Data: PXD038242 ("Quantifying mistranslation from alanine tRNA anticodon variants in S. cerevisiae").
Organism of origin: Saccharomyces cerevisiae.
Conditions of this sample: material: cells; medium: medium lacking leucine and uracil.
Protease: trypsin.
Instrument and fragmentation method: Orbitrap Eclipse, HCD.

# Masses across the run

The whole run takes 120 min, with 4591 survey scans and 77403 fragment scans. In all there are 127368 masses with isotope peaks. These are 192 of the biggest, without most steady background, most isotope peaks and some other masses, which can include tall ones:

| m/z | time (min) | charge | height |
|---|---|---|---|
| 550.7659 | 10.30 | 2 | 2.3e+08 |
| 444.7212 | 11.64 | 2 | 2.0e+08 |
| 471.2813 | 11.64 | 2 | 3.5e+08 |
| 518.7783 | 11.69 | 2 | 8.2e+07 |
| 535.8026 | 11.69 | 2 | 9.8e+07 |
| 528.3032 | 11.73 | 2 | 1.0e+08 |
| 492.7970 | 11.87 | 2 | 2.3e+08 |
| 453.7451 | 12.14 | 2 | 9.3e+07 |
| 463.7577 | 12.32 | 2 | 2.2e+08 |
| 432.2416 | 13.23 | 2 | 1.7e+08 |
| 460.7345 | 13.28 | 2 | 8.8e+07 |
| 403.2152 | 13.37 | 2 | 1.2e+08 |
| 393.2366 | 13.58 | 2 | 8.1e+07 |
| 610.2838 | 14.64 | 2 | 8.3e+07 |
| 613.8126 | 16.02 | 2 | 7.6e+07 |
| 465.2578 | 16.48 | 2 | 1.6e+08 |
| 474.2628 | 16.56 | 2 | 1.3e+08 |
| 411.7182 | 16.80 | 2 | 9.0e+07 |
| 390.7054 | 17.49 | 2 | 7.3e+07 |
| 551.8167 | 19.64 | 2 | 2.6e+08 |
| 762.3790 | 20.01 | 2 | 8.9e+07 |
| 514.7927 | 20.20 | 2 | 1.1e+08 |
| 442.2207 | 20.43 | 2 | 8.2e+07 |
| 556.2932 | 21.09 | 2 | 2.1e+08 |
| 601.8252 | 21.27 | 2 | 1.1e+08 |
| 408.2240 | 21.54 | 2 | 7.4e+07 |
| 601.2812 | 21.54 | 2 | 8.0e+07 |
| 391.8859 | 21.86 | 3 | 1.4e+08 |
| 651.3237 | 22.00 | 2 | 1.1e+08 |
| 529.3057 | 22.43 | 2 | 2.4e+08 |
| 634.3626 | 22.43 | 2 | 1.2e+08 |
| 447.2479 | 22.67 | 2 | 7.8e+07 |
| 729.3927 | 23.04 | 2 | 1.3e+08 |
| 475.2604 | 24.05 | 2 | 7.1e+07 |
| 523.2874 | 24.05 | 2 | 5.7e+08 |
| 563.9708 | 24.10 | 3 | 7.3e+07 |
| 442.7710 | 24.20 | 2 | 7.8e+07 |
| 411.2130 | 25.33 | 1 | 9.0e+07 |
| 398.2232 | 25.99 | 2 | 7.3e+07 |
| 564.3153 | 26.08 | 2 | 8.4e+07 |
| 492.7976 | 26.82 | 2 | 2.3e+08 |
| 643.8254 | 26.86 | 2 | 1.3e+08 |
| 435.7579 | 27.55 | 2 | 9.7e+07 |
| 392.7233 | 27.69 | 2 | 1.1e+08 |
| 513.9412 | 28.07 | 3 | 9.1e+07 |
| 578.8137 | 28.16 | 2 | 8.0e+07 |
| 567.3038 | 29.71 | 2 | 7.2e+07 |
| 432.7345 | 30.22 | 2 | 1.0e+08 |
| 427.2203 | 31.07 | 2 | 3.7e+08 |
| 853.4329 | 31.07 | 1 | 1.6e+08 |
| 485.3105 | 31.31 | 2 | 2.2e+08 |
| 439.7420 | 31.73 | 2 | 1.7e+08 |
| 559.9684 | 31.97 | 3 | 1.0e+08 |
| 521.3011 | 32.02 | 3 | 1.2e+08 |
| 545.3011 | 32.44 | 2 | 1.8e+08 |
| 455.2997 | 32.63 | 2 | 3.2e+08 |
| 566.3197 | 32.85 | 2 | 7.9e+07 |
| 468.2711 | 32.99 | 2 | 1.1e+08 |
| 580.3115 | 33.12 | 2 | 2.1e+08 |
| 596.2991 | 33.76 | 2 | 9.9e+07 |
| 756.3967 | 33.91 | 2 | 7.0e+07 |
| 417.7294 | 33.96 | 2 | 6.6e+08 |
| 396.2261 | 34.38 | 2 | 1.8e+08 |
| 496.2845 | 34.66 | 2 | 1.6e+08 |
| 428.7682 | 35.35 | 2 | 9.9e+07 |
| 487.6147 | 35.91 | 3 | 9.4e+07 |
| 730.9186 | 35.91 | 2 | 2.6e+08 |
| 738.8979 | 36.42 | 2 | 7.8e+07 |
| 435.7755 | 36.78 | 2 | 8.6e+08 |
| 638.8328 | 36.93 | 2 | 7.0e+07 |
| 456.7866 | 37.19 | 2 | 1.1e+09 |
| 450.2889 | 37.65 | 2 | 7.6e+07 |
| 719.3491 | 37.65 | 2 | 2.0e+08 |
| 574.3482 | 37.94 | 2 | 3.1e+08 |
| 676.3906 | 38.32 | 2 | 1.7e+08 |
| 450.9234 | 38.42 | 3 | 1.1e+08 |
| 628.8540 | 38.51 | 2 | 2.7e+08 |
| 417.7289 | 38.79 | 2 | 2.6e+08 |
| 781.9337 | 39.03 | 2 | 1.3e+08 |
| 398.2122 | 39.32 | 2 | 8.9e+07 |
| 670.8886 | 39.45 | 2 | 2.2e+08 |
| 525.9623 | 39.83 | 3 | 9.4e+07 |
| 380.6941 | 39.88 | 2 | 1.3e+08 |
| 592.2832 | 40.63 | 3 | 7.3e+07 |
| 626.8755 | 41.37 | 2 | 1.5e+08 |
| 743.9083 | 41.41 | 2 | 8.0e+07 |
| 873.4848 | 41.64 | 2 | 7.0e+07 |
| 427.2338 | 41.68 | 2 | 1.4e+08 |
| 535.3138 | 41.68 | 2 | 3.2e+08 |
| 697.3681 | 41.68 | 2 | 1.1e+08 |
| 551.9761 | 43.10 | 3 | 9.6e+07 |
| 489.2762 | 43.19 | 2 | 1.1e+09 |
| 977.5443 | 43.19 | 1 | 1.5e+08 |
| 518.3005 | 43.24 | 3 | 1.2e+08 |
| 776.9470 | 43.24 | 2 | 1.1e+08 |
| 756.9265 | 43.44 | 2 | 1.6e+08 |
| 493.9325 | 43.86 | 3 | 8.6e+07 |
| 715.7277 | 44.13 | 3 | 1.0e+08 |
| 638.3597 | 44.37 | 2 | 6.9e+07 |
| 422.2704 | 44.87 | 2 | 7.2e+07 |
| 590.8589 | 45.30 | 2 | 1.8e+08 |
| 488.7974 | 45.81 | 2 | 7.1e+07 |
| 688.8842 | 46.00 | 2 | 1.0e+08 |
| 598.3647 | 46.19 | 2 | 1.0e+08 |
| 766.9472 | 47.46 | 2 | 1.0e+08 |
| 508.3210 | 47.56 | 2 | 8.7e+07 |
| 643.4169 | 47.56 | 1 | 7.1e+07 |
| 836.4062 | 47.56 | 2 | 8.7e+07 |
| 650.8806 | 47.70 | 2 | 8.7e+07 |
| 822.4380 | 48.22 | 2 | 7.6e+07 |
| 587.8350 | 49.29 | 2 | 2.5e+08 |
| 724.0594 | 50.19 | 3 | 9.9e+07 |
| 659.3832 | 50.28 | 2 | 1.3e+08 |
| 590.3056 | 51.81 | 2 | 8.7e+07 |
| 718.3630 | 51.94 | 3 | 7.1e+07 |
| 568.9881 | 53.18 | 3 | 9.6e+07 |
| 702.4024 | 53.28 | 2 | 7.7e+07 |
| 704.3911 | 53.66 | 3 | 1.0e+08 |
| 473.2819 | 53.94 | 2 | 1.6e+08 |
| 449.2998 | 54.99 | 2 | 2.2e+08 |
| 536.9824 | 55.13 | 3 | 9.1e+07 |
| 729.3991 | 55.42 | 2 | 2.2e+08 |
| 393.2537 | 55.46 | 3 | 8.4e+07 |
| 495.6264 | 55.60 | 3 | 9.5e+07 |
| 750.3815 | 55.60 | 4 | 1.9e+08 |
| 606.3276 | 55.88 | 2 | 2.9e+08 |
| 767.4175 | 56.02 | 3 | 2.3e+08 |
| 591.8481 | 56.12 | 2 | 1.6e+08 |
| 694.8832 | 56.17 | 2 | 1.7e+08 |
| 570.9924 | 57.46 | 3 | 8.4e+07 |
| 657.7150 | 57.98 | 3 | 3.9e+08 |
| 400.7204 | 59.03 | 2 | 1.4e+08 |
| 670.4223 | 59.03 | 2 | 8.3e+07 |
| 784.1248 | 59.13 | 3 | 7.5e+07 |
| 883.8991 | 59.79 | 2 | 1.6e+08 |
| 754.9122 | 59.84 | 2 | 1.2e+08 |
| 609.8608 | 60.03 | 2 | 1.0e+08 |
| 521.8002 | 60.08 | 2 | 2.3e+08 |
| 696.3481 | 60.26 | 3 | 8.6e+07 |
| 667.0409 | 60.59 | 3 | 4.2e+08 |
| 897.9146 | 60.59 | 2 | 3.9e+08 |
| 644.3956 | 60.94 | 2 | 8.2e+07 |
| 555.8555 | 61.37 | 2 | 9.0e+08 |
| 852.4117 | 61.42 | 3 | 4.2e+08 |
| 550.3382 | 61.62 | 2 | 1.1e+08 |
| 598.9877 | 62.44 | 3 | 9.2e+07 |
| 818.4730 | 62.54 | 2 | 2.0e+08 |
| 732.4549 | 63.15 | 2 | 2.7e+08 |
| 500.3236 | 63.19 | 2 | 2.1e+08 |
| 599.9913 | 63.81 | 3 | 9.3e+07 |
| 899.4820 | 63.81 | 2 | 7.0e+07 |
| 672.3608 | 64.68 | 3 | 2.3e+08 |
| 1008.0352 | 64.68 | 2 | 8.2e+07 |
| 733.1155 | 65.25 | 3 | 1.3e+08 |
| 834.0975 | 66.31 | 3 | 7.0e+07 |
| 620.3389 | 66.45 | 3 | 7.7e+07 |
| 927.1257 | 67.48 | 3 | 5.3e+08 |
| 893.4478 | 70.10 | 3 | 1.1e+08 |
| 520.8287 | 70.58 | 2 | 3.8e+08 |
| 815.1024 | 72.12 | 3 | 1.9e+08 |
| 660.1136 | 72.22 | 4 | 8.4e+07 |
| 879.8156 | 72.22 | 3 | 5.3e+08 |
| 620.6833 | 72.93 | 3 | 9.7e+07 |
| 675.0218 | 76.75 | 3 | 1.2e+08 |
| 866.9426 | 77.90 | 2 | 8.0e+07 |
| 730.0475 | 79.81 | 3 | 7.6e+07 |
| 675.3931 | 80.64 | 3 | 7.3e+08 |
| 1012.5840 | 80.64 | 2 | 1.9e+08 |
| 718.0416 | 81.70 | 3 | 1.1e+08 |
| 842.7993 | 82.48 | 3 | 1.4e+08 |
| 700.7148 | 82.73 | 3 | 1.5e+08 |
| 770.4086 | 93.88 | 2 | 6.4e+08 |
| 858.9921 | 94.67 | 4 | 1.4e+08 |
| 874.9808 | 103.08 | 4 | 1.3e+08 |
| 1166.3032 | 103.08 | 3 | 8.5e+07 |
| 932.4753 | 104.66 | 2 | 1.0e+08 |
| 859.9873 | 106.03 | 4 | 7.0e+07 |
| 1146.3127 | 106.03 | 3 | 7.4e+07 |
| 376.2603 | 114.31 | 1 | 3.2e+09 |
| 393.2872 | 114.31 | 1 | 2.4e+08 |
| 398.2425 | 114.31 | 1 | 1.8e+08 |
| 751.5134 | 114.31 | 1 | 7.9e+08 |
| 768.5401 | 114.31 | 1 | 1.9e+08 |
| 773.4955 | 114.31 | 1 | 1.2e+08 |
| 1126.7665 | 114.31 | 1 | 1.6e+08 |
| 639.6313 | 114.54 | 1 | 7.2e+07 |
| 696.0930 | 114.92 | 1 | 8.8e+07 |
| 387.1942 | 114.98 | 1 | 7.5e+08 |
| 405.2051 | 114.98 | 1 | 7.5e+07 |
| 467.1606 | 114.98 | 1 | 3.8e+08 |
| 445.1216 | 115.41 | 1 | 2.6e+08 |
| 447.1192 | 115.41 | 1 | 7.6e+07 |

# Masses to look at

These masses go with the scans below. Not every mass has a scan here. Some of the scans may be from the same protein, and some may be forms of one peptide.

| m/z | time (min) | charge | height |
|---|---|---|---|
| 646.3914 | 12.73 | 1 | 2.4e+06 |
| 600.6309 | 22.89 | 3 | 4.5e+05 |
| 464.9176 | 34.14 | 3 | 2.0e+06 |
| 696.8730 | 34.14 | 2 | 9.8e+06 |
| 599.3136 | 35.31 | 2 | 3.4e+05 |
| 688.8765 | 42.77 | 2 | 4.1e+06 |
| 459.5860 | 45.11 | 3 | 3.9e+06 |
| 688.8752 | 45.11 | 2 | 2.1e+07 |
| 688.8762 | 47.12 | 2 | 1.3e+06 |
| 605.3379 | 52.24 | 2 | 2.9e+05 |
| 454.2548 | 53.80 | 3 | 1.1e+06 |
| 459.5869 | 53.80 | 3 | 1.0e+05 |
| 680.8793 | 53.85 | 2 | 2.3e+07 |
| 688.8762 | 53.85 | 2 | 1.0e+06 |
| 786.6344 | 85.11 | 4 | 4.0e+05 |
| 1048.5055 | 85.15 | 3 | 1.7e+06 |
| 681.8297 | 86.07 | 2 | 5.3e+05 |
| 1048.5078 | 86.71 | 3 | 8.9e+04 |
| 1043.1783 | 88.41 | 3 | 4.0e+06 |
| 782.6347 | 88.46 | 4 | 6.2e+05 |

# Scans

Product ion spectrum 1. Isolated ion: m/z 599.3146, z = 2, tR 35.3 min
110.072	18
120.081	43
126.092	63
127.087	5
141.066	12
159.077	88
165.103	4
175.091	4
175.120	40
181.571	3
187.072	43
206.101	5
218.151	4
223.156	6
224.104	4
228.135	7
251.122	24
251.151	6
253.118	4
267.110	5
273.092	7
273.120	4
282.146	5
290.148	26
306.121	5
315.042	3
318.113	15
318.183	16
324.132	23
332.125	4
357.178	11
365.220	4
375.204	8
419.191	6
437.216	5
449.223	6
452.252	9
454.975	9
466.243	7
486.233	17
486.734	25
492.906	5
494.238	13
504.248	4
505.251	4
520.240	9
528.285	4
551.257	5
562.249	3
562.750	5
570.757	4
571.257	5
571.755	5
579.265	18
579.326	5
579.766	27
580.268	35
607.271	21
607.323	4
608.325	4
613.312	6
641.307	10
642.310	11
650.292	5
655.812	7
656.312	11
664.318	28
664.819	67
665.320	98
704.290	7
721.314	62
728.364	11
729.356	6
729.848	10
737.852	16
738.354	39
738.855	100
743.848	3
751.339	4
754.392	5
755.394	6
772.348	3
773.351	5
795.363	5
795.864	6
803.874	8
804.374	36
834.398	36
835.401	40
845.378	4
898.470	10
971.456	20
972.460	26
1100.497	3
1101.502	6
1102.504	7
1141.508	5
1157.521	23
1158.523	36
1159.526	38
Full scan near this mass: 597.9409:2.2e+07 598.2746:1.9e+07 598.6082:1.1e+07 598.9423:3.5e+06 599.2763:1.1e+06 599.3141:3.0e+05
Fragment ions: y2 +AK = 218.151, y3 +F = 365.220, y4 +Y = 528.285, y6 +AE = 728.364, y7 +K[Acetyl] = 898.470, b2-H2O = 282.146, b3-H2O = 452.252, imm F = 120.081, imm K(ac)-NH3 = 126.092
Candidate peptides:
1) EK[Acetyl]K[Acetyl]AEYFAK (low)
From: Large ribosomal subunit protein uL10 (RPP0, P05317), if the peptide is right

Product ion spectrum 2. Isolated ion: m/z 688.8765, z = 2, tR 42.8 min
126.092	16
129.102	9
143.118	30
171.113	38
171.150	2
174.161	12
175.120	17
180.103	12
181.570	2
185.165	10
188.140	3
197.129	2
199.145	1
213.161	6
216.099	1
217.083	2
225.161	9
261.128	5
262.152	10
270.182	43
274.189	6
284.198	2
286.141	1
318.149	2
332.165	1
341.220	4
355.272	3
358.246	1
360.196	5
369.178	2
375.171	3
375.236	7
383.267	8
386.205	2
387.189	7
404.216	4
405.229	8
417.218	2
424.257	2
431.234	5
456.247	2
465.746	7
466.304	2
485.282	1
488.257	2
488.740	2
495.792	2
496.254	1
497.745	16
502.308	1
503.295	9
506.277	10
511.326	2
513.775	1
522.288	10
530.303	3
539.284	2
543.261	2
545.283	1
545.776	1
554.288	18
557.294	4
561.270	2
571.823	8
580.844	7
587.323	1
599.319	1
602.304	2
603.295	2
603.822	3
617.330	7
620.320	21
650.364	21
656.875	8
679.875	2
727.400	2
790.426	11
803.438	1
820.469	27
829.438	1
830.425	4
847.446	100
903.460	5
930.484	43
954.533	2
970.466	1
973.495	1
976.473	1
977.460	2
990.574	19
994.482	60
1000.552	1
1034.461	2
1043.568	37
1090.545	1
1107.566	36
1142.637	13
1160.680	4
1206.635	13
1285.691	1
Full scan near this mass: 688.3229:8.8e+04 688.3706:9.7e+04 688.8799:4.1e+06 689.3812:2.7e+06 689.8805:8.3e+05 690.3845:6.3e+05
Fragment ions: y1 +R = 175.120, y2 +V = 274.189, y3 +M = 405.229, y4 +T = 506.277, y5 +N = 620.320, y6 +K[Acetyl] = 790.426, y7 +G = 847.446, y8 +M[Oxidation] = 994.482, y8(2+) = 497.745, y9 +L = 1107.566, y9(2+) = 554.288, y10 +V = 1206.635, y10(2+) = 603.822, b2 +AV = 171.113, b3 +V = 270.182, b4 +L = 383.267, b5 +M[Oxidation] = 530.303, b6 +G = 587.323, y5-H2O = 602.304, y5-NH3 = 603.295, y7-H2O = 829.438, y7-NH3 = 830.425, y8-CH4SO = 930.484, y8-H2O = 976.473, y8-NH3 = 977.460, y8-CH4SO(2+) = 465.746, y8-H2O(2+) = 488.740, y9-CH4SO = 1043.568, y9-NH3 = 1090.545, y9-CH4SO(2+) = 522.288, y9-H2O(2+) = 545.283, y9-NH3(2+) = 545.776, y10-CH4SO = 1142.637, y10-CH4SO(2+) = 571.823, b5-CH4SO = 466.304, a2 = 143.118, a4 = 355.272, a5 = 502.308, prec-CH4SO(2+) = 656.875, prec-H2O(2+) = 679.875, VV-CO internal = 171.150, VL-CO internal = 185.165, VV internal = 199.145, VL internal = 213.161, NT internal = 216.099, LM[Oxidation] internal = 261.128, LM[Oxidation]G internal = 318.149, TMV internal = 332.165, VLM[Oxidation] internal = 360.196, M[Oxidation]GK[Acetyl] internal = 375.171, K[Acetyl]NT internal = 386.205, VLM[Oxidation]G internal = 417.218, LM[Oxidation]GK[Acetyl] internal = 488.257, imm K(ac)-NH3 = 126.092
Candidate peptides:
1) AVVLM[Oxidation]GK[Acetyl]NTMVR (high)
From: Large ribosomal subunit protein uL10 (RPP0, P05317)

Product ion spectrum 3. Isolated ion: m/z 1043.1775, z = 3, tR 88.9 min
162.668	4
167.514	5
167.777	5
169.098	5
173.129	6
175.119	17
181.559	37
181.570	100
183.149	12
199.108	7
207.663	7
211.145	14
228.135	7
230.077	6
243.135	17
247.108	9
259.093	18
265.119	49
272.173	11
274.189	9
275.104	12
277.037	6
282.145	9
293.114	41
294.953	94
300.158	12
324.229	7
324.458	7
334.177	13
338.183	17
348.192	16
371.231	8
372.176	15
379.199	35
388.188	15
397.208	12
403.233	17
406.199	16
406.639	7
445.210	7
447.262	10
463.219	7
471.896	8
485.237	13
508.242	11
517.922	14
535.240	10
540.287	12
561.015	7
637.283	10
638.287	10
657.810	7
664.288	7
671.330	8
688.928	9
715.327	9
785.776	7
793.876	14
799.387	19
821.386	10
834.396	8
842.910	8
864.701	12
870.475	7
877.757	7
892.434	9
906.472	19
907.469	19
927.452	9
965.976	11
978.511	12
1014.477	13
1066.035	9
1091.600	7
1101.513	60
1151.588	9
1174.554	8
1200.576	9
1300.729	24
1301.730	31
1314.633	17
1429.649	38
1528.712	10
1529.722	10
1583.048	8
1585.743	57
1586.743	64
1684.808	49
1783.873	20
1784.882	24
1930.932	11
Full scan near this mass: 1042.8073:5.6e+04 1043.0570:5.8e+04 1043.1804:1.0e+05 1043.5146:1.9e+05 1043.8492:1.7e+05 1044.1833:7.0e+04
Fragment ions: y1 +R = 175.119, y2 +V = 274.189, y3 +E = 403.233, y4 +H = 540.287, y5 +M = 671.330, y6 +Q = 799.387, y7 +Q = 927.452, y8 +S = 1014.477, y9 +S = 1101.513, y10 +V = 1200.576, y11 +N = 1314.633, y11(2+) = 657.810, y12 +D = 1429.649, y12(2+) = 715.327, y13 +V = 1528.712, y14 +G = 1585.743, y15 +V = 1684.808, y15(2+) = 842.910, y16 +V = 1783.873, y16(2+) = 892.434, y17 +F = 1930.932, y17(2+) = 965.976, y19(2+) +SL = 1066.035, b2 +EY = 293.114, b3 +L = 406.199, b4 +E = 535.240, b5 +E = 664.288, y15-NH3(2+) = 834.396, b2-H2O = 275.104, b3-H2O = 388.188, a2 = 265.119, SLF internal = 348.192, K[Acetyl]SL internal = 371.231, LEE internal = 372.176, EYK[Acetyl]-H2O internal = 445.210, SLFV internal = 447.262, EYK[Acetyl] internal = 463.219, y13+i = 1529.722, y14+i = 1586.743, y16+i = 1784.882
Candidate peptides:
1) EYLEEYK[Acetyl]SLFVVGVDNVSSQQMHEVR (high)
From: Large ribosomal subunit protein uL10 (RPP0, P05317)

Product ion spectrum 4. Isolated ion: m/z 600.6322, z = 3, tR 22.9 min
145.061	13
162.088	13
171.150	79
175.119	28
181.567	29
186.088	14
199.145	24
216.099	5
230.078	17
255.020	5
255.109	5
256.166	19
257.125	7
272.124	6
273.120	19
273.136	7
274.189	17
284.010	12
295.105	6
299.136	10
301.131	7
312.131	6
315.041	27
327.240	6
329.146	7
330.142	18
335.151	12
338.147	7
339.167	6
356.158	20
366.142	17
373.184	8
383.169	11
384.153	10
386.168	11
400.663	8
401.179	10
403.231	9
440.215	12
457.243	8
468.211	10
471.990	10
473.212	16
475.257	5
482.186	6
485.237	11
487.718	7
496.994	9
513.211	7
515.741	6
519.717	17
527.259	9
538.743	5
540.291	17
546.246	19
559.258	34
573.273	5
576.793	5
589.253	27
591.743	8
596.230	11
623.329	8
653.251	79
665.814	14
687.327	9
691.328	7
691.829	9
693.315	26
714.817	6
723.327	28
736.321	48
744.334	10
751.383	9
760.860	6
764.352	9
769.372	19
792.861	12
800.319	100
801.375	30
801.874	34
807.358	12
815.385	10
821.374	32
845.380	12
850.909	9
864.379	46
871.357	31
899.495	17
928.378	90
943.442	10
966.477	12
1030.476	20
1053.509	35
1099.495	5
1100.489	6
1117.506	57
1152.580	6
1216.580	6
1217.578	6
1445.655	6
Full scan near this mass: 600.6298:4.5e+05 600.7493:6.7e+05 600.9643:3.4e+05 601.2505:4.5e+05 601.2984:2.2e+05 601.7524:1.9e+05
Compared with scan 3, this peptide measures about 1327.64 Da lighter. Shared peaks include scan 3's y1, y2, y3 and y4.
Fragment ions: y1 +R = 175.119, y2 +V = 274.189, y3 +E = 403.231, y4 +H = 540.291, y5 +M[Oxidation] = 687.327, y6 +Q = 815.385, y7 +Q = 943.442, y8 +S = 1030.476, y8(2+) = 515.741, y9 +S = 1117.506, y9(2+) = 559.258, y10 +V = 1216.580, y11(2+) +N = 665.814, y12 +D = 1445.655, y12(2+) = 723.327, y14(2+) +GV = 801.375, y15(2+) +V = 850.909, b2 +VV = 199.145, b3 +G = 256.166, y5-CH4SO = 623.329, y6-CH4SO = 751.383, y8-CH4SO = 966.477, y9-CH4SO = 1053.509, y9-H2O = 1099.495, y9-NH3 = 1100.489, y9-CH4SO(2+) = 527.259, y10-CH4SO = 1152.580, y12-CH4SO(2+) = 691.328, y12-NH3(2+) = 714.817, y13-NH3(2+) = 764.352, y14-CH4SO(2+) = 769.372, y14-NH3(2+) = 792.861, a2 = 171.150, GVD internal = 272.124, VDN internal = 329.146, GVDN internal = 386.168, M[Oxidation]HEV internal = 513.211, y12-CH4SO(2+)+i = 691.829, y14(2+)+i = 801.874, y10+i = 1217.578
Candidate peptides:
1) VVGVDNVSSQQM[Oxidation]HEVR (high)
From: Large ribosomal subunit protein uL10 (RPP0, P05317)

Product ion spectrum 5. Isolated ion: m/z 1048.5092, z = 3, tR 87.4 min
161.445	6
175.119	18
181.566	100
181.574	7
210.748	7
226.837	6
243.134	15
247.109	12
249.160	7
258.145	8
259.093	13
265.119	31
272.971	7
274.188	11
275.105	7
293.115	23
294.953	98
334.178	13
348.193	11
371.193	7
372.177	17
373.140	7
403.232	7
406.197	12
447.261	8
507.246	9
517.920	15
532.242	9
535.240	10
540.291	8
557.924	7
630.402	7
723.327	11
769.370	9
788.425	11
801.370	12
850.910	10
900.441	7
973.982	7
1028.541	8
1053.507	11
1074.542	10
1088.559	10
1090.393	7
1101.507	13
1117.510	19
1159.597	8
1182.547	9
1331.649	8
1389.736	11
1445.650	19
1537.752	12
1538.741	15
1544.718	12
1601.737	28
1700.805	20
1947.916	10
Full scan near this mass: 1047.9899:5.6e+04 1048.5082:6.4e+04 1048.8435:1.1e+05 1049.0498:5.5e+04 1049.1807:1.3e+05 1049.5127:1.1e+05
Relative to scan 3, this peptide measures about 16.00 Da heavier. The peaks in common include scan 3's b2, b3, b4, y1, y2, y3 and y4. Shifted by that mass, divided by the ion's charge: scan 3's y9 to 1117.510, y12 to 1445.650, y12(2+) to 723.327, y13 to 1544.718, y14 to 1601.737.
Fragment ions: y1 +R = 175.119, y2 +V = 274.188, y3 +E = 403.232, y4 +H = 540.291, y9 = 1117.510, y12 +DNV = 1445.650, y12(2+) = 723.327, y13 +V = 1544.718, y14 +G = 1601.737, y14(2+) = 801.370, y15 +V = 1700.805, y15(2+) = 850.910, y16(2+) +V = 900.441, y17(2+) +F = 973.982, b2 +EY = 293.115, b3 +L = 406.197, b4 +E = 535.240, y9-CH4SO = 1053.507, y14-CH4SO(2+) = 769.370, b2-H2O = 275.105, a2 = 265.119, a4 = 507.246, SLF internal = 348.193, VGVD internal = 371.193, LEE internal = 372.177, SLFV internal = 447.261
Candidate peptides:
1) EYLEEYK[Acetyl]SLFVVGVDNVSSQQM[Oxidation]HEVR (high)
From: Large ribosomal subunit protein uL10 (RPP0, P05317)

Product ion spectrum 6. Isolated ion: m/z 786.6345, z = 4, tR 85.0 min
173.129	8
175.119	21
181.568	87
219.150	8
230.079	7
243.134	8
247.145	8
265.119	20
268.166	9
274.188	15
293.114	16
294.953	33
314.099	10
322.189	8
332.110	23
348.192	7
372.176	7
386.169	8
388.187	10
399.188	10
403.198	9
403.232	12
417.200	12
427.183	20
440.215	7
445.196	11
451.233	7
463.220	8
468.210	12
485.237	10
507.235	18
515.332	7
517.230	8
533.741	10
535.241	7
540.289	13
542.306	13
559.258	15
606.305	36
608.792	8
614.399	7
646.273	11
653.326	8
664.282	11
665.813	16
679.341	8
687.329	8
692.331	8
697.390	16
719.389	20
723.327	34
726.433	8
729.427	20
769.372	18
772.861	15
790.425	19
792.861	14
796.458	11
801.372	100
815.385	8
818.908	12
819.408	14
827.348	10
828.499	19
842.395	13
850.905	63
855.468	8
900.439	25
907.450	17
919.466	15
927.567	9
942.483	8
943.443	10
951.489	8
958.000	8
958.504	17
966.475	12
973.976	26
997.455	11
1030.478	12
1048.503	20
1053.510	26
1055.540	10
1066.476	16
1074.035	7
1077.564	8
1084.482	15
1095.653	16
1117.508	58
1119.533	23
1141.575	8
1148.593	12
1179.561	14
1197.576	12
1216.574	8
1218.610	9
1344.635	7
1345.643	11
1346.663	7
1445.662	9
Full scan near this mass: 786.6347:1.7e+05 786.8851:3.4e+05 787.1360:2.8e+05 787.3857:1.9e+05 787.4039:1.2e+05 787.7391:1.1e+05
The same neutral mass as scan 5, in a different charge state, but 2 min earlier. Shared peaks include scan 5's y3, y4, y9, y12(2+), y14(2+), y15(2+), y16(2+) and y17(2+).
Fragment ions: y1 +R = 175.119, y2 +V = 274.188, y3 +E = 403.232, y4 +H = 540.289, y5 +M[Oxidation] = 687.329, y6 +Q = 815.385, y7 +Q = 943.443, y8 +S = 1030.478, y9 +S = 1117.508, y9(2+) = 559.258, y10 +V = 1216.574, y10(2+) = 608.792, y11(2+) +N = 665.813, y12(2+) +D = 723.327, y13(2+) +V = 772.861, y14(2+) +G = 801.372, y15(2+) +V = 850.905, y16(2+) +V = 900.439, y17(2+) +F = 973.976, y19(2+) +SL = 1074.035, b2 +EY = 293.114, b4 +LE = 535.241, b5 +E = 664.282, b6 +Y = 827.348, b7 +K[Acetyl] = 997.455, b8 +S = 1084.482, b9 +L = 1197.576, b10 +F = 1344.635, b15(2+) = 907.450, y6-H2O(2+) = 399.188, y7-H2O(2+) = 463.220, y8-CH4SO = 966.475, y9-CH4SO = 1053.510, y14-CH4SO(2+) = 769.372, y14-NH3(2+) = 792.861, y15-CH4SO(2+) = 818.908, y15-NH3(2+) = 842.395, b3-H2O = 388.187, b4-H2O = 517.230, b5-H2O = 646.273, b8-H2O = 1066.476, b8-H2O(2+) = 533.741, b9-H2O = 1179.561, a2 = 265.119, prec(3+) = 1048.503, FV-CO internal = 219.150, DN internal = 230.079, LE internal = 243.134, FV internal = 247.145, SLF internal = 348.192, LEE internal = 372.176, GVDN internal = 386.169, y15-CH4SO(2+)+i = 819.408, b10+i = 1345.643
Candidate peptides:
1) EYLEEYK[Acetyl]SLFVVGVDNVSSQQM[Oxidation]HEVR (high)
From: Large ribosomal subunit protein uL10 (RPP0, P05317)

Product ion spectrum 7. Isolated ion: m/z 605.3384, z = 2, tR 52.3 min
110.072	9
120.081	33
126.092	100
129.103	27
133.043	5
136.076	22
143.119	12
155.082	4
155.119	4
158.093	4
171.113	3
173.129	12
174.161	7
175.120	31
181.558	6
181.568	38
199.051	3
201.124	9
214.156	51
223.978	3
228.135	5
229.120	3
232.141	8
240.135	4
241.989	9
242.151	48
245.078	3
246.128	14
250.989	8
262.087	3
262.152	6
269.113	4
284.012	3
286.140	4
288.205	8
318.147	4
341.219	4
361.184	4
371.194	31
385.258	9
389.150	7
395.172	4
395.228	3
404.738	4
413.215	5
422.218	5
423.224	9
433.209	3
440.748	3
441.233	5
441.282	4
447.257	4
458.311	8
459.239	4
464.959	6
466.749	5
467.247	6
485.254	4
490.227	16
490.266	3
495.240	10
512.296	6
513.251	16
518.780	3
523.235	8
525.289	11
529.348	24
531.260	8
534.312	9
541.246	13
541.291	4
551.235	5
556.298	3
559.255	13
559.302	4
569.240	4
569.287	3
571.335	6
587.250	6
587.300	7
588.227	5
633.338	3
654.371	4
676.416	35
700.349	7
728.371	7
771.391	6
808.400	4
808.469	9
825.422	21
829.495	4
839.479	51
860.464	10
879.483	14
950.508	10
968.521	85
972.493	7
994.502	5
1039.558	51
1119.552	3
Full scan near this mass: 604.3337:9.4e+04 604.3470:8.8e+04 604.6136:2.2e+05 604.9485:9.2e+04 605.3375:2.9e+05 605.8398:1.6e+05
Fragment ions: y1 +R = 175.120, y2 +L = 288.205, y3 +K[Acetyl] = 458.311, y4 +A = 529.348, y5 +F = 676.416, y6 +Y = 839.479, y7 +E = 968.521, y8 +A = 1039.558, b2 +K[Acetyl]A = 242.151, b3 +E = 371.194, y1-NH3 = 158.093, y3-NH3 = 441.282, y7-H2O = 950.508, a1 = 143.119, a2 = 214.156, imm F = 120.081, imm K(ac)-NH3 = 126.092, imm Y = 136.076
Candidate peptides:
1) K[Acetyl]AEYFAK[Acetyl]LR (fairly high)
From: Large ribosomal subunit protein uL10 (RPP0, P05317)

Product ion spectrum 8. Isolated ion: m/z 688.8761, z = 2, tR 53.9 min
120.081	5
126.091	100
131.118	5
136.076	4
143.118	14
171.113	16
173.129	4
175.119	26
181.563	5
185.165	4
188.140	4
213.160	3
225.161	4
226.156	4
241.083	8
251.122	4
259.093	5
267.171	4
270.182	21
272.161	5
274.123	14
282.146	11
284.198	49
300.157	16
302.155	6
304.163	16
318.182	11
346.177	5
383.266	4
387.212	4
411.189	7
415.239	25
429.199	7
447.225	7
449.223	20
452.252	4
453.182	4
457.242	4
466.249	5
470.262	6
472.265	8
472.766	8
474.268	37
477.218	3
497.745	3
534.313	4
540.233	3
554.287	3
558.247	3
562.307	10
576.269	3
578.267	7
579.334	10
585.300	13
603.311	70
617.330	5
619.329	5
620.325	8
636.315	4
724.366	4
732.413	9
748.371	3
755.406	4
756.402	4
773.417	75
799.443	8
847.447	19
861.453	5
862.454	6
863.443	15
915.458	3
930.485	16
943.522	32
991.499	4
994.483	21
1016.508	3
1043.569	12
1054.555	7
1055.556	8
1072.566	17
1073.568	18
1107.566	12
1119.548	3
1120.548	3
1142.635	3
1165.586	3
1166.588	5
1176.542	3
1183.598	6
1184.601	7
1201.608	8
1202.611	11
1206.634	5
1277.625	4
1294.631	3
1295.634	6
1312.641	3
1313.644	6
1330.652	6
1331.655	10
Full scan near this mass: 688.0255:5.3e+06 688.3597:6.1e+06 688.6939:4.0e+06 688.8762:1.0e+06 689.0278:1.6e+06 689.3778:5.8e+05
The same precursor as scan 2, but 11 min later. The peaks in common include scan 2's y1, y5, y7, y8, y8(2+), y9, y9(2+) and y10.
Fragment ions: y1 +R = 175.119, y5 = 620.325, y7 +GK[Acetyl] = 847.447, y8 +M[Oxidation] = 994.483, y8(2+) = 497.745, y9 +L = 1107.566, y9(2+) = 554.287, y10 +V = 1206.634, b2 +AV = 171.113, b3 +V = 270.182, b4 +L = 383.266, y8-CH4SO = 930.485, y9-CH4SO = 1043.569, y10-CH4SO = 1142.635, a2 = 143.118, imm K(ac)-NH3 = 126.091
Candidate peptides:
1) AVVLM[Oxidation]GK[Acetyl]NTMVR (fairly high)
2) AVVLMGK[Acetyl]NTM[Oxidation]VR (very low)
The doubt is over which residue is modified.
From: Large ribosomal subunit protein uL10 (RPP0, P05317)

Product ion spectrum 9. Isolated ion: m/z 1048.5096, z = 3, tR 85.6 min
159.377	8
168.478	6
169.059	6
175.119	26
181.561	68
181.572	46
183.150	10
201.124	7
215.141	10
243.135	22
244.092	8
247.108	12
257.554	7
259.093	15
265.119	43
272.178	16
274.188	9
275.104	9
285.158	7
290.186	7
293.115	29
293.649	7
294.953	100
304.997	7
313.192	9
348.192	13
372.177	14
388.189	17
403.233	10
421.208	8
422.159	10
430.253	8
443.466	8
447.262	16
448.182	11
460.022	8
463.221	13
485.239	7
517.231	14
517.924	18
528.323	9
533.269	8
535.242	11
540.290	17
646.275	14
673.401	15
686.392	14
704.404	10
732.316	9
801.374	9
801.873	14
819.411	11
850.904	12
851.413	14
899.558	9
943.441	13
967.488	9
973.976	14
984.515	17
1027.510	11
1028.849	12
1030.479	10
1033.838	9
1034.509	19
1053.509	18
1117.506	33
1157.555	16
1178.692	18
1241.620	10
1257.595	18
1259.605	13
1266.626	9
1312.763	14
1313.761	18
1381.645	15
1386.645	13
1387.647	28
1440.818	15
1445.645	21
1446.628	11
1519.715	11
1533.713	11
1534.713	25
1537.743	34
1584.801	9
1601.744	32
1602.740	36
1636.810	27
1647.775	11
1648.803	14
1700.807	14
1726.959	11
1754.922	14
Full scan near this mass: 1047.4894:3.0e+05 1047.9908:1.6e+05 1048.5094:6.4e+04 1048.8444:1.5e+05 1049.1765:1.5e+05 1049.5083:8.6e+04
The same precursor as scan 5, but 2 min earlier. Recurring here: scan 5's y4, y9, y12, y14, y14(2+), y15, y15(2+) and y17(2+).
Fragment ions: y1 +R = 175.119, y2 +V = 274.188, y3 +E = 403.233, y4 +H = 540.290, y7 +QQM[Oxidation] = 943.441, y8 +S = 1030.479, y9 +S = 1117.506, y12 +DNV = 1445.645, y14 +GV = 1601.744, y14(2+) = 801.374, y15 +V = 1700.807, y15(2+) = 850.904, y17(2+) +FV = 973.976, b2 +EY = 293.115, b4 +LE = 535.242, y7-H2O(2+) = 463.221, y9-CH4SO = 1053.509, y11-CH4SO = 1266.626, y12-CH4SO = 1381.645, y14-CH4SO = 1537.743, y15-CH4SO = 1636.810, b2-H2O = 275.104, b3-H2O = 388.189, b4-H2O = 517.231, b5-H2O = 646.275, a2 = 265.119, SLF internal = 348.192, LEE internal = 372.177, YK[Acetyl]S internal = 421.208, EEY internal = 422.159, SLFV internal = 447.262, y14(2+)+i = 801.873, y15(2+)+i = 851.413, y14+i = 1602.740
Candidate peptides:
1) EYLEEYK[Acetyl]SLFVVGVDNVSSQQM[Oxidation]HEVR (high)
From: Large ribosomal subunit protein uL10 (RPP0, P05317)

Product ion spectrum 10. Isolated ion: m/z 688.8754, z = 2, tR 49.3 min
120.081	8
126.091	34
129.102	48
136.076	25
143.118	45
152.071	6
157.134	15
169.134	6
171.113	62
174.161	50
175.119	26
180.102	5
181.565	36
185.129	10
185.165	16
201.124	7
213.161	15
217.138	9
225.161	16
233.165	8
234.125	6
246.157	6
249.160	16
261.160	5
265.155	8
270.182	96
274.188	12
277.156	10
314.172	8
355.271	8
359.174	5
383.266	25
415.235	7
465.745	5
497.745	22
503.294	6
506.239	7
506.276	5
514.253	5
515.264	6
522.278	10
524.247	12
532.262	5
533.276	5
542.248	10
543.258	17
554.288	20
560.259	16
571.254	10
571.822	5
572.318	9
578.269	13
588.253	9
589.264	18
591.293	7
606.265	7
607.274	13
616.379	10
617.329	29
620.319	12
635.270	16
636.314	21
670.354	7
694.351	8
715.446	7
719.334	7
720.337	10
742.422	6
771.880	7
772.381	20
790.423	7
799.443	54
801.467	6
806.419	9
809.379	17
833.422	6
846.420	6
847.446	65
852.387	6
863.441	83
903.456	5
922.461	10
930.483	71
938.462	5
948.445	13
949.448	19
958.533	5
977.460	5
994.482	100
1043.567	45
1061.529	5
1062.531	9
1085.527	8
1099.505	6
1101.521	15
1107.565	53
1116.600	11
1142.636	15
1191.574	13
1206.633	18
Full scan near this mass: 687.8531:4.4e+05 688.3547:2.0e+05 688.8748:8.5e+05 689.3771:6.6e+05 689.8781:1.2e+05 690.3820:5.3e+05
The same precursor as scan 8, but 5 min earlier. A modification may sit on another residue here, which would move the fragments between the two sites. Shared peaks include that scan's b3, b4, y1, y8, y8(2+), y9, y9(2+) and y10.
Fragment ions: y1 +R = 175.119, y2 +V = 274.188, y5 +NTM[Oxidation] = 636.314, y6 +K[Acetyl] = 806.419, y7 +G = 863.441, y8 +M = 994.482, y8(2+) = 497.745, y9 +L = 1107.565, y9(2+) = 554.288, y10 +V = 1206.633, b2 +AV = 171.113, b3 +V = 270.182, b4 +L = 383.266, y5-CH4SO = 572.318, y6-CH4SO = 742.422, y7-CH4SO = 799.443, y7-NH3 = 846.420, y8-CH4SO = 930.483, y8-NH3 = 977.460, y8-CH4SO(2+) = 465.745, y9-CH4SO = 1043.567, y10-CH4SO = 1142.636, a2 = 143.118, a4 = 355.271, MGK[Acetyl] internal = 359.174, imm K(ac)-NH3 = 126.091
Candidate peptides:
1) AVVLMGK[Acetyl]NTM[Oxidation]VR (medium)
2) AVVLM[Oxidation]GK[Acetyl]NTMVR (very low)
The doubt is over which residue is modified.
From: Large ribosomal subunit protein uL10 (RPP0, P05317)

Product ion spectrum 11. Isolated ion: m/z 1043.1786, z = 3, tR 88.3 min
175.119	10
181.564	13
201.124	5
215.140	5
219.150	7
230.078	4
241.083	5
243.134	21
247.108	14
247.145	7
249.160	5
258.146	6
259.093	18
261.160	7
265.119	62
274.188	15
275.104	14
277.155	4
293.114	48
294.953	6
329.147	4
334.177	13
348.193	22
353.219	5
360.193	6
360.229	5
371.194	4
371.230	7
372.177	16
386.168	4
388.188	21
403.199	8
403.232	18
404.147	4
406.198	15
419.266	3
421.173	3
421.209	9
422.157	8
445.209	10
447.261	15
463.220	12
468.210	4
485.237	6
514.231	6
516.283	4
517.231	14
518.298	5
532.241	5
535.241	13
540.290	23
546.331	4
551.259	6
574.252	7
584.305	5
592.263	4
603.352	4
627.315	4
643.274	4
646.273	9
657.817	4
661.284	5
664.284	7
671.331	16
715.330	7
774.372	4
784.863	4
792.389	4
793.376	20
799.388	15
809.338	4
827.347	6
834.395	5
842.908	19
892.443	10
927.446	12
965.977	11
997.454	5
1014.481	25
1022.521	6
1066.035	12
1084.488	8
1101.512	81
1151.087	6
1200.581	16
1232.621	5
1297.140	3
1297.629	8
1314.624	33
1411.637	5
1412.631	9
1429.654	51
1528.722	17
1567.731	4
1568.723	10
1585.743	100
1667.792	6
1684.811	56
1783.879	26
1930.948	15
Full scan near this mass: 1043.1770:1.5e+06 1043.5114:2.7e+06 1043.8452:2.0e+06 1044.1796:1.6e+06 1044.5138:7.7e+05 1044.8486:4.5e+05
Same precursor as scan 3. Recurring here: that scan's y14, y15, y15(2+), y16, y16(2+), y17, y17(2+) and y19(2+).
Fragment ions: y1 +R = 175.119, y2 +V = 274.188, y3 +E = 403.232, y4 +H = 540.290, y5 +M = 671.331, y6 +Q = 799.388, y7 +Q = 927.446, y8 +S = 1014.481, y9 +S = 1101.512, y9(2+) = 551.259, y10 +V = 1200.581, y11 +N = 1314.624, y11(2+) = 657.817, y12 +D = 1429.654, y12(2+) = 715.330, y13 +V = 1528.722, y14 +G = 1585.743, y14(2+) = 793.376, y15 +V = 1684.811, y15(2+) = 842.908, y16 +V = 1783.879, y16(2+) = 892.443, y17 +F = 1930.948, y17(2+) = 965.977, y18(2+) +L = 1022.521, y19(2+) +S = 1066.035, y20(2+) +K[Acetyl] = 1151.087, y21(2+) +Y = 1232.621, y22(2+) +E = 1297.140, b2 +EY = 293.114, b3 +L = 406.198, b4 +E = 535.241, b5 +E = 664.284, b6 +Y = 827.347, b7 +K[Acetyl] = 997.454, b8 +S = 1084.488, y12-H2O = 1411.637, y12-NH3 = 1412.631, y14-H2O = 1567.731, y14-NH3 = 1568.723, y14-NH3(2+) = 784.863, y15-NH3 = 1667.792, y15-NH3(2+) = 834.395, b2-H2O = 275.104, b3-H2O = 388.188, b4-H2O = 517.231, b5-H2O = 646.273, b6-H2O = 809.338, a2 = 265.119, SL internal = 201.124, LE-CO internal = 215.140, FV-CO internal = 219.150, DN internal = 230.078, EE-H2O internal = 241.083, LE internal = 243.134, FV internal = 247.145, YL-CO internal = 249.160, K[Acetyl]S internal = 258.146, EE internal = 259.093, LF internal = 261.160, YL internal = 277.155, VDN internal = 329.147, YK[Acetyl] internal = 334.177, SLF internal = 348.193, K[Acetyl]SL-H2O internal = 353.219, LFV internal = 360.229, VGVD internal = 371.194, K[Acetyl]SL internal = 371.230, LEE internal = 372.177, GVDN internal = 386.168, YK[Acetyl]S-H2O internal = 403.199, EEY-H2O internal = 404.147, YK[Acetyl]S internal = 421.209, EEY internal = 422.157, EYK[Acetyl]-H2O internal = 445.209, SLFV internal = 447.261, EYK[Acetyl] internal = 463.220, K[Acetyl]SLF internal = 518.298, EEYK[Acetyl] internal = 592.263
Candidate peptides:
1) EYLEEYK[Acetyl]SLFVVGVDNVSSQQMHEVR (high)
From: Large ribosomal subunit protein uL10 (RPP0, P05317)

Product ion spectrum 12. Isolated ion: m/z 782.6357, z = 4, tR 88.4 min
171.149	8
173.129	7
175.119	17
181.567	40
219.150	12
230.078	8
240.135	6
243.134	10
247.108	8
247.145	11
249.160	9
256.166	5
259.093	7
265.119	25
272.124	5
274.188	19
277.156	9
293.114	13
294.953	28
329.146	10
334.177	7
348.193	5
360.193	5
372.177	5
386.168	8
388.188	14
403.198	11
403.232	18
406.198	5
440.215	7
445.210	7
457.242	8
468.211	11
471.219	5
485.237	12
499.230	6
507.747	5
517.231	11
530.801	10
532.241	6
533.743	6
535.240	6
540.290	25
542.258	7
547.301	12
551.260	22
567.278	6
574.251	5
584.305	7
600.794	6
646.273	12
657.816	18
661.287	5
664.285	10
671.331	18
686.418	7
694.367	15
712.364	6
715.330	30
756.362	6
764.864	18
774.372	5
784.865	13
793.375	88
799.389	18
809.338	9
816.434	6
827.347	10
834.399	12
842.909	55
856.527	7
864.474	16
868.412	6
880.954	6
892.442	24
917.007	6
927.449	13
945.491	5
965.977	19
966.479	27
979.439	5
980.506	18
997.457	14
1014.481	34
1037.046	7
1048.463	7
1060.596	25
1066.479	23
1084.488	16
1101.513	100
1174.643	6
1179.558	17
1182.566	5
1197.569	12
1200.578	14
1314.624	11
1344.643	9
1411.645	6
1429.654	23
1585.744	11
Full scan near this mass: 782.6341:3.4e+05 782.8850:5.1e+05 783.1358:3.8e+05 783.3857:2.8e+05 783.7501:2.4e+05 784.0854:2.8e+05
Same neutral mass as scan 11, at another charge and at about the same time. Recurring here: scan 11's y11(2+), y12, y12(2+), y14, y14(2+), y15(2+), y16(2+) and y17(2+).
Fragment ions: y1 +R = 175.119, y2 +V = 274.188, y3 +E = 403.232, y4 +H = 540.290, y5 +M = 671.331, y6 +Q = 799.389, y7 +Q = 927.449, y8 +S = 1014.481, y8(2+) = 507.747, y9 +S = 1101.513, y9(2+) = 551.260, y10 +V = 1200.578, y10(2+) = 600.794, y11 +N = 1314.624, y11(2+) = 657.816, y12 +D = 1429.654, y12(2+) = 715.330, y13(2+) +V = 764.864, y14 +G = 1585.744, y14(2+) = 793.375, y15(2+) +V = 842.909, y16(2+) +V = 892.442, y17(2+) +F = 965.977, b2 +EY = 293.114, b3 +L = 406.198, b4 +E = 535.240, b5 +E = 664.285, b6 +Y = 827.347, b7 +K[Acetyl] = 997.457, b7(2+) = 499.230, b8 +S = 1084.488, b9 +L = 1197.569, b10 +F = 1344.643, y9-H2O(2+) = 542.258, y10-H2O = 1182.566, y12-H2O = 1411.645, y14-NH3(2+) = 784.865, y15-NH3(2+) = 834.399, b3-H2O = 388.188, b4-H2O = 517.231, b5-H2O = 646.273, b6-H2O = 809.338, b7-H2O = 979.439, b8-H2O = 1066.479, b8-H2O(2+) = 533.743, b9-H2O = 1179.558, a2 = 265.119, FV-CO internal = 219.150, DN internal = 230.078, LE internal = 243.134, FV internal = 247.145, YL-CO internal = 249.160, VVG internal = 256.166, EE internal = 259.093, GVD internal = 272.124, YL internal = 277.156, VDN internal = 329.146, YK[Acetyl] internal = 334.177, SLF internal = 348.193, LEE internal = 372.177, GVDN internal = 386.168, y17(2+)+i = 966.479
Candidate peptides:
1) EYLEEYK[Acetyl]SLFVVGVDNVSSQQMHEVR (high)
From: Large ribosomal subunit protein uL10 (RPP0, P05317)

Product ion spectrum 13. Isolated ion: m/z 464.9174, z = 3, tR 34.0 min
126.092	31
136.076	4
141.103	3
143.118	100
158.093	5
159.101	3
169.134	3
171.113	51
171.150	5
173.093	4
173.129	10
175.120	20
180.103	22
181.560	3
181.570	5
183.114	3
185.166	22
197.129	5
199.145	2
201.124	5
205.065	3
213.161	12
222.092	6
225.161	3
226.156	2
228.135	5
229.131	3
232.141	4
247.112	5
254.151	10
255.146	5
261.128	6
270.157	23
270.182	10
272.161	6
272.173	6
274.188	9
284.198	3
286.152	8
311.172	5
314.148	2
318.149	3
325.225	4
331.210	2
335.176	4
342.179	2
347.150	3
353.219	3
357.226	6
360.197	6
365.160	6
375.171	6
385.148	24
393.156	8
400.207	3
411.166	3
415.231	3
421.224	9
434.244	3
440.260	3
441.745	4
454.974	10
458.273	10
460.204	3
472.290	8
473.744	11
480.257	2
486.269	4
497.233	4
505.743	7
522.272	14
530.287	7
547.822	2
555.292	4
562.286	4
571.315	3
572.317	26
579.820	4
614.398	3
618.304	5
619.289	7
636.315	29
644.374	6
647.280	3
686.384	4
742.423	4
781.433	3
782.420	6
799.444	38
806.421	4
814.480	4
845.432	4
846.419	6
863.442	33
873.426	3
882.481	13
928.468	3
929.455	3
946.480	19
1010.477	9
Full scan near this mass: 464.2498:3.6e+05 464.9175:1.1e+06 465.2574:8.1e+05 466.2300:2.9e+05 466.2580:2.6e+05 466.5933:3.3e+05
Against scan 2, this peptide measures about 15.99 Da heavier. Recurring here: that scan's b2, b3, y1 and y2. Shifted by that mass: that scan's y3 to 421.224, y4 to 522.272, y5 to 636.315, y6 to 806.421, y7 to 863.442.
Fragment ions: y1 +R = 175.120, y2 +V = 274.188, y3 +M[Oxidation] = 421.224, y4 +T = 522.272, y5 +N = 636.315, y6 +K[Acetyl] = 806.421, y7 +G = 863.442, y8 +M[Oxidation] = 1010.477, y8(2+) = 505.743, y9(2+) +L = 562.286, b2 +AV = 171.113, b3 +V = 270.182, y1-NH3 = 158.093, y3-CH4SO = 357.226, y4-CH4SO = 458.273, y5-CH4SO = 572.317, y5-H2O = 618.304, y5-NH3 = 619.289, y6-CH4SO = 742.423, y7-CH4SO = 799.444, y7-H2O = 845.432, y7-NH3 = 846.419, y8-CH4SO = 946.480, y8-CH4SO(2+) = 473.744, y8-NH3(2+) = 497.233, y9-CH4SO(2+) = 530.287, a2 = 143.118, LM[Oxidation]G internal = 318.149, GK[Acetyl]N internal = 342.179, VLM[Oxidation] internal = 360.197, M[Oxidation]GK[Acetyl] internal = 375.171, imm K(ac)-NH3 = 126.092
Candidate peptides:
1) AVVLM[Oxidation]GK[Acetyl]NTM[Oxidation]VR (high)
From: Large ribosomal subunit protein uL10 (RPP0, P05317)

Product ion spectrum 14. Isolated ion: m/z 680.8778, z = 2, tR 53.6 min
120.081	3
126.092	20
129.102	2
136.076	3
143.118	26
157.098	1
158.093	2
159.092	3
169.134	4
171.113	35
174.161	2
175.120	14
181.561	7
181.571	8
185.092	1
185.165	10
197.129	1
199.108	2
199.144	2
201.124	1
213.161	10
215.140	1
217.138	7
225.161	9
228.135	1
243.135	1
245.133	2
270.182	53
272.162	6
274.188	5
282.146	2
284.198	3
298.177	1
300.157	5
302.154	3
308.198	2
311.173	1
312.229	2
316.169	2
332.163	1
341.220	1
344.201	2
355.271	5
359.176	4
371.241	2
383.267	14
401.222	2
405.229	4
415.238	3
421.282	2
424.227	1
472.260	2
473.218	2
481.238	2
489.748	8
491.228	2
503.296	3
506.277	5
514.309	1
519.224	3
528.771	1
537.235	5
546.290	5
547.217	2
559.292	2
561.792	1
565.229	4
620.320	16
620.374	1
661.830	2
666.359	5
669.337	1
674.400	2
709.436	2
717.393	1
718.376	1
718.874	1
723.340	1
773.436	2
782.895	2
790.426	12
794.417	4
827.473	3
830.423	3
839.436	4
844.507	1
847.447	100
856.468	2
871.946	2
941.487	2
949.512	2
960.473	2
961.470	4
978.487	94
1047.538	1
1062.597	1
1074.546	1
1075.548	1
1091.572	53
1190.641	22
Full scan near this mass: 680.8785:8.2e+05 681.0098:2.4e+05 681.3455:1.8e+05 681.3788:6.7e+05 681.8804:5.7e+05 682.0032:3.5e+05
Relative to scan 8, this peptide measures about 16.00 Da lighter. Recurring here: scan 8's b2, b3, b4, y1, y5 and y7. Moved by the same mass, divided by the ion's charge: that scan's y8 to 978.487, y8(2+) to 489.748, y9 to 1091.572, y9(2+) to 546.290, y10 to 1190.641.
Fragment ions: y1 +R = 175.120, y2 +V = 274.188, y3 +M = 405.229, y4 +T = 506.277, y5 +N = 620.320, y6 +K[Acetyl] = 790.426, y7 +G = 847.447, y7(2+) = 424.227, y8 +M = 978.487, y8(2+) = 489.748, y9 +L = 1091.572, y9(2+) = 546.290, y10 +V = 1190.641, b2 +AV = 171.113, b3 +V = 270.182, b4 +L = 383.267, b5 +M = 514.309, y1-NH3 = 158.093, y7-NH3 = 830.423, y8-H2O = 960.473, y8-NH3 = 961.470, y8-NH3(2+) = 481.238, y9-NH3 = 1074.546, a2 = 143.118, a4 = 355.271, VL-CO internal = 185.165, VV internal = 199.144, VL internal = 213.161, LM-CO internal = 217.138, GK[Acetyl] internal = 228.135, LM internal = 245.133, LMG internal = 302.154, VVL internal = 312.229, TMV internal = 332.163, VLM internal = 344.201, MGK[Acetyl] internal = 359.176, VLMG internal = 401.222, LMGK[Acetyl] internal = 472.260, MGK[Acetyl]N internal = 473.218, imm K(ac)-NH3 = 126.092, y9-NH3+i = 1075.548
Candidate peptides:
1) AVVLMGK[Acetyl]NTMVR (high)
From: Large ribosomal subunit protein uL10 (RPP0, P05317)

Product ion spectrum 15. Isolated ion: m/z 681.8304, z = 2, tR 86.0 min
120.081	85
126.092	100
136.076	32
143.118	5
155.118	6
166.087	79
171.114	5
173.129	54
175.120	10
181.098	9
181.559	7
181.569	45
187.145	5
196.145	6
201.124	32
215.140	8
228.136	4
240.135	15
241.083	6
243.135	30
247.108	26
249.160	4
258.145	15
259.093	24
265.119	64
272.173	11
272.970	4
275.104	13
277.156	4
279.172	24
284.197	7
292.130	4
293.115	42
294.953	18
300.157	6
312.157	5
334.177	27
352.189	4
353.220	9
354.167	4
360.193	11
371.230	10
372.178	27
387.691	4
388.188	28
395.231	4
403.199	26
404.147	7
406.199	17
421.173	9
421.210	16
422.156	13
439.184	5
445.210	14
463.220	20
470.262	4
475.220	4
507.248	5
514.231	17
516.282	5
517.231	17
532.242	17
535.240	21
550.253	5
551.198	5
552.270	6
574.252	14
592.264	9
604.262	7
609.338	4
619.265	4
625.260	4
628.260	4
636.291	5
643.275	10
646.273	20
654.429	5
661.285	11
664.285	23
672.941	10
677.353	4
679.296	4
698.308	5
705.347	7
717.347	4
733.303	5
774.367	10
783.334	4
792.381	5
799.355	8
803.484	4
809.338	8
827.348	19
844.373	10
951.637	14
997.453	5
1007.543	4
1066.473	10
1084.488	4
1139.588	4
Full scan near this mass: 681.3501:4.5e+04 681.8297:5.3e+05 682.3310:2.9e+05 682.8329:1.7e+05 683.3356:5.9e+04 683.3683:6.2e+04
Relative to scan 3, the neutral mass is about 1764.86 Da lighter. Shared peaks include scan 3's b2, b3, b4 and b5.
Fragment ions: y1 +F = 166.087, y2 +L = 279.172, b2 +EY = 293.115, b3 +L = 406.199, b4 +E = 535.240, b5 +E = 664.285, b6 +Y = 827.348, b7 +K[Acetyl] = 997.453, b8 +S = 1084.488, b2-H2O = 275.104, b3-H2O = 388.188, b4-H2O = 517.231, b5-H2O = 646.273, b6-H2O = 809.338, b8-H2O = 1066.473, a2 = 265.119, a4 = 507.248, a5 = 636.291, a6 = 799.355, K[Acetyl]SL-H2O internal = 353.220, LEE-H2O internal = 354.167, K[Acetyl]SL internal = 371.230, LEE internal = 372.178, YK[Acetyl]S-H2O internal = 403.199, EEY-H2O internal = 404.147, YK[Acetyl]S internal = 421.210, EEY internal = 422.156, EYK[Acetyl]-H2O internal = 445.210, EYK[Acetyl] internal = 463.220, EYK[Acetyl]S internal = 550.253, EEYK[Acetyl] internal = 592.264, imm F = 120.081, imm K(ac)-NH3 = 126.092, imm Y = 136.076, imm K(ac) = 143.118
Candidate peptides:
1) EYLEEYK[Acetyl]SLF (high)
From: Large ribosomal subunit protein uL10 (RPP0, P05317)

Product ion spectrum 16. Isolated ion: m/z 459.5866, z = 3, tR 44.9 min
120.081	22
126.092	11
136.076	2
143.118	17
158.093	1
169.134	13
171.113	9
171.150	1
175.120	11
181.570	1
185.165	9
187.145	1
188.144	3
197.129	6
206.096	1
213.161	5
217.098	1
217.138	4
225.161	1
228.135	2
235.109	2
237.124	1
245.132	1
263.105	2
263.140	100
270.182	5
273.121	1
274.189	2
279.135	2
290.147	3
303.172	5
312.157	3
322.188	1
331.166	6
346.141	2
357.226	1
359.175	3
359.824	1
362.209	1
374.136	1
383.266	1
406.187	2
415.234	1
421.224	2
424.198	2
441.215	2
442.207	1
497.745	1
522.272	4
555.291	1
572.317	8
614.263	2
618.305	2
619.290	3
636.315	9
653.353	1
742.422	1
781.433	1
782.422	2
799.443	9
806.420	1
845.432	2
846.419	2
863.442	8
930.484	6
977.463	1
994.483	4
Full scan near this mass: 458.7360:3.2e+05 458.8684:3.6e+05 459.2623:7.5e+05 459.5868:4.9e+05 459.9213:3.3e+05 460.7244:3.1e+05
The same neutral mass as scan 8, in a different charge state, but 9 min earlier. A modification may sit on another residue here, which would move the fragments between the two sites. Recurring here: that scan's b2, b3, b4, y1, y8 and y8(2+).
Fragment ions: y1 +R = 175.120, y2 +V = 274.189, y3 +M[Oxidation] = 421.224, y4 +T = 522.272, y5 +N = 636.315, y6 +K[Acetyl] = 806.420, y7 +G = 863.442, y8 +M = 994.483, y8(2+) = 497.745, y11(2+) +VVL = 653.353, b2 +AV = 171.113, b3 +V = 270.182, b4 +L = 383.266, y1-NH3 = 158.093, y3-CH4SO = 357.226, y5-CH4SO = 572.317, y5-H2O = 618.305, y5-NH3 = 619.290, y6-CH4SO = 742.422, y7-CH4SO = 799.443, y7-H2O = 845.432, y7-NH3 = 846.419, y8-CH4SO = 930.484, y8-NH3 = 977.463, a2 = 143.118, MGK[Acetyl] internal = 359.175, imm K(ac)-NH3 = 126.092
Candidate peptides:
1) AVVLMGK[Acetyl]NTM[Oxidation]VR (high)
From: Large ribosomal subunit protein uL10 (RPP0, P05317)

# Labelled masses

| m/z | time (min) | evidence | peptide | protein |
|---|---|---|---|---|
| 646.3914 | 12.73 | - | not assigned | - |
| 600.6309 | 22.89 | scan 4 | VVGVDNVSSQQM[Oxidation]HEVR | RPP0 |
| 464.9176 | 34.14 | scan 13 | AVVLM[Oxidation]GK[Acetyl]NTM[Oxidation]VR | RPP0 |
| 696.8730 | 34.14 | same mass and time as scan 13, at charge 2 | AVVLM[Oxidation]GK[Acetyl]NTM[Oxidation]VR | RPP0 |
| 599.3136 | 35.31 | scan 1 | EK[Acetyl]K[Acetyl]AEYFAK (only a guess) | RPP0, if the peptide is right |
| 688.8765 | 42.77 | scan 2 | AVVLM[Oxidation]GK[Acetyl]NTMVR | RPP0 |
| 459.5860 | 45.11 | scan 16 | AVVLMGK[Acetyl]NTM[Oxidation]VR | RPP0 |
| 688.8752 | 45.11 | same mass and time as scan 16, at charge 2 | AVVLMGK[Acetyl]NTM[Oxidation]VR | RPP0 |
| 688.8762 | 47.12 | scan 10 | AVVLMGK[Acetyl]NTM[Oxidation]VR (site uncertain) | RPP0 |
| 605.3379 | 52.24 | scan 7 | K[Acetyl]AEYFAK[Acetyl]LR | RPP0 |
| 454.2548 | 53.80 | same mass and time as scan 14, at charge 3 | AVVLMGK[Acetyl]NTMVR | RPP0 |
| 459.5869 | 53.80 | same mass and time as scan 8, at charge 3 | AVVLM[Oxidation]GK[Acetyl]NTMVR (site uncertain) | RPP0 |
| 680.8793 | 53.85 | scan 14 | AVVLMGK[Acetyl]NTMVR | RPP0 |
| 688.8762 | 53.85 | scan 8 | AVVLM[Oxidation]GK[Acetyl]NTMVR (site uncertain) | RPP0 |
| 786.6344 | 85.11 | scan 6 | EYLEEYK[Acetyl]SLFVVGVDNVSSQQM[Oxidation]HEVR | RPP0 |
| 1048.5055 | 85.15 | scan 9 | EYLEEYK[Acetyl]SLFVVGVDNVSSQQM[Oxidation]HEVR | RPP0 |
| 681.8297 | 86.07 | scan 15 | EYLEEYK[Acetyl]SLF | RPP0 |
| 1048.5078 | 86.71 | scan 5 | EYLEEYK[Acetyl]SLFVVGVDNVSSQQM[Oxidation]HEVR | RPP0 |
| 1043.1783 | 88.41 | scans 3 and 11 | EYLEEYK[Acetyl]SLFVVGVDNVSSQQMHEVR | RPP0 |
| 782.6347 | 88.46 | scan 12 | EYLEEYK[Acetyl]SLFVVGVDNVSSQQMHEVR | RPP0 |

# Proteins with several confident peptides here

- Scans 2, 3, 4, 5, 6, 7, 8, 9, 10, 11, 12, 13, 14, 15 and 16: 5 peptides of Large ribosomal subunit protein uL10 (RPP0, P05317). These scans cover residues 8-42 and 49-60 of its 312 residues. Scan 1 may belong here too.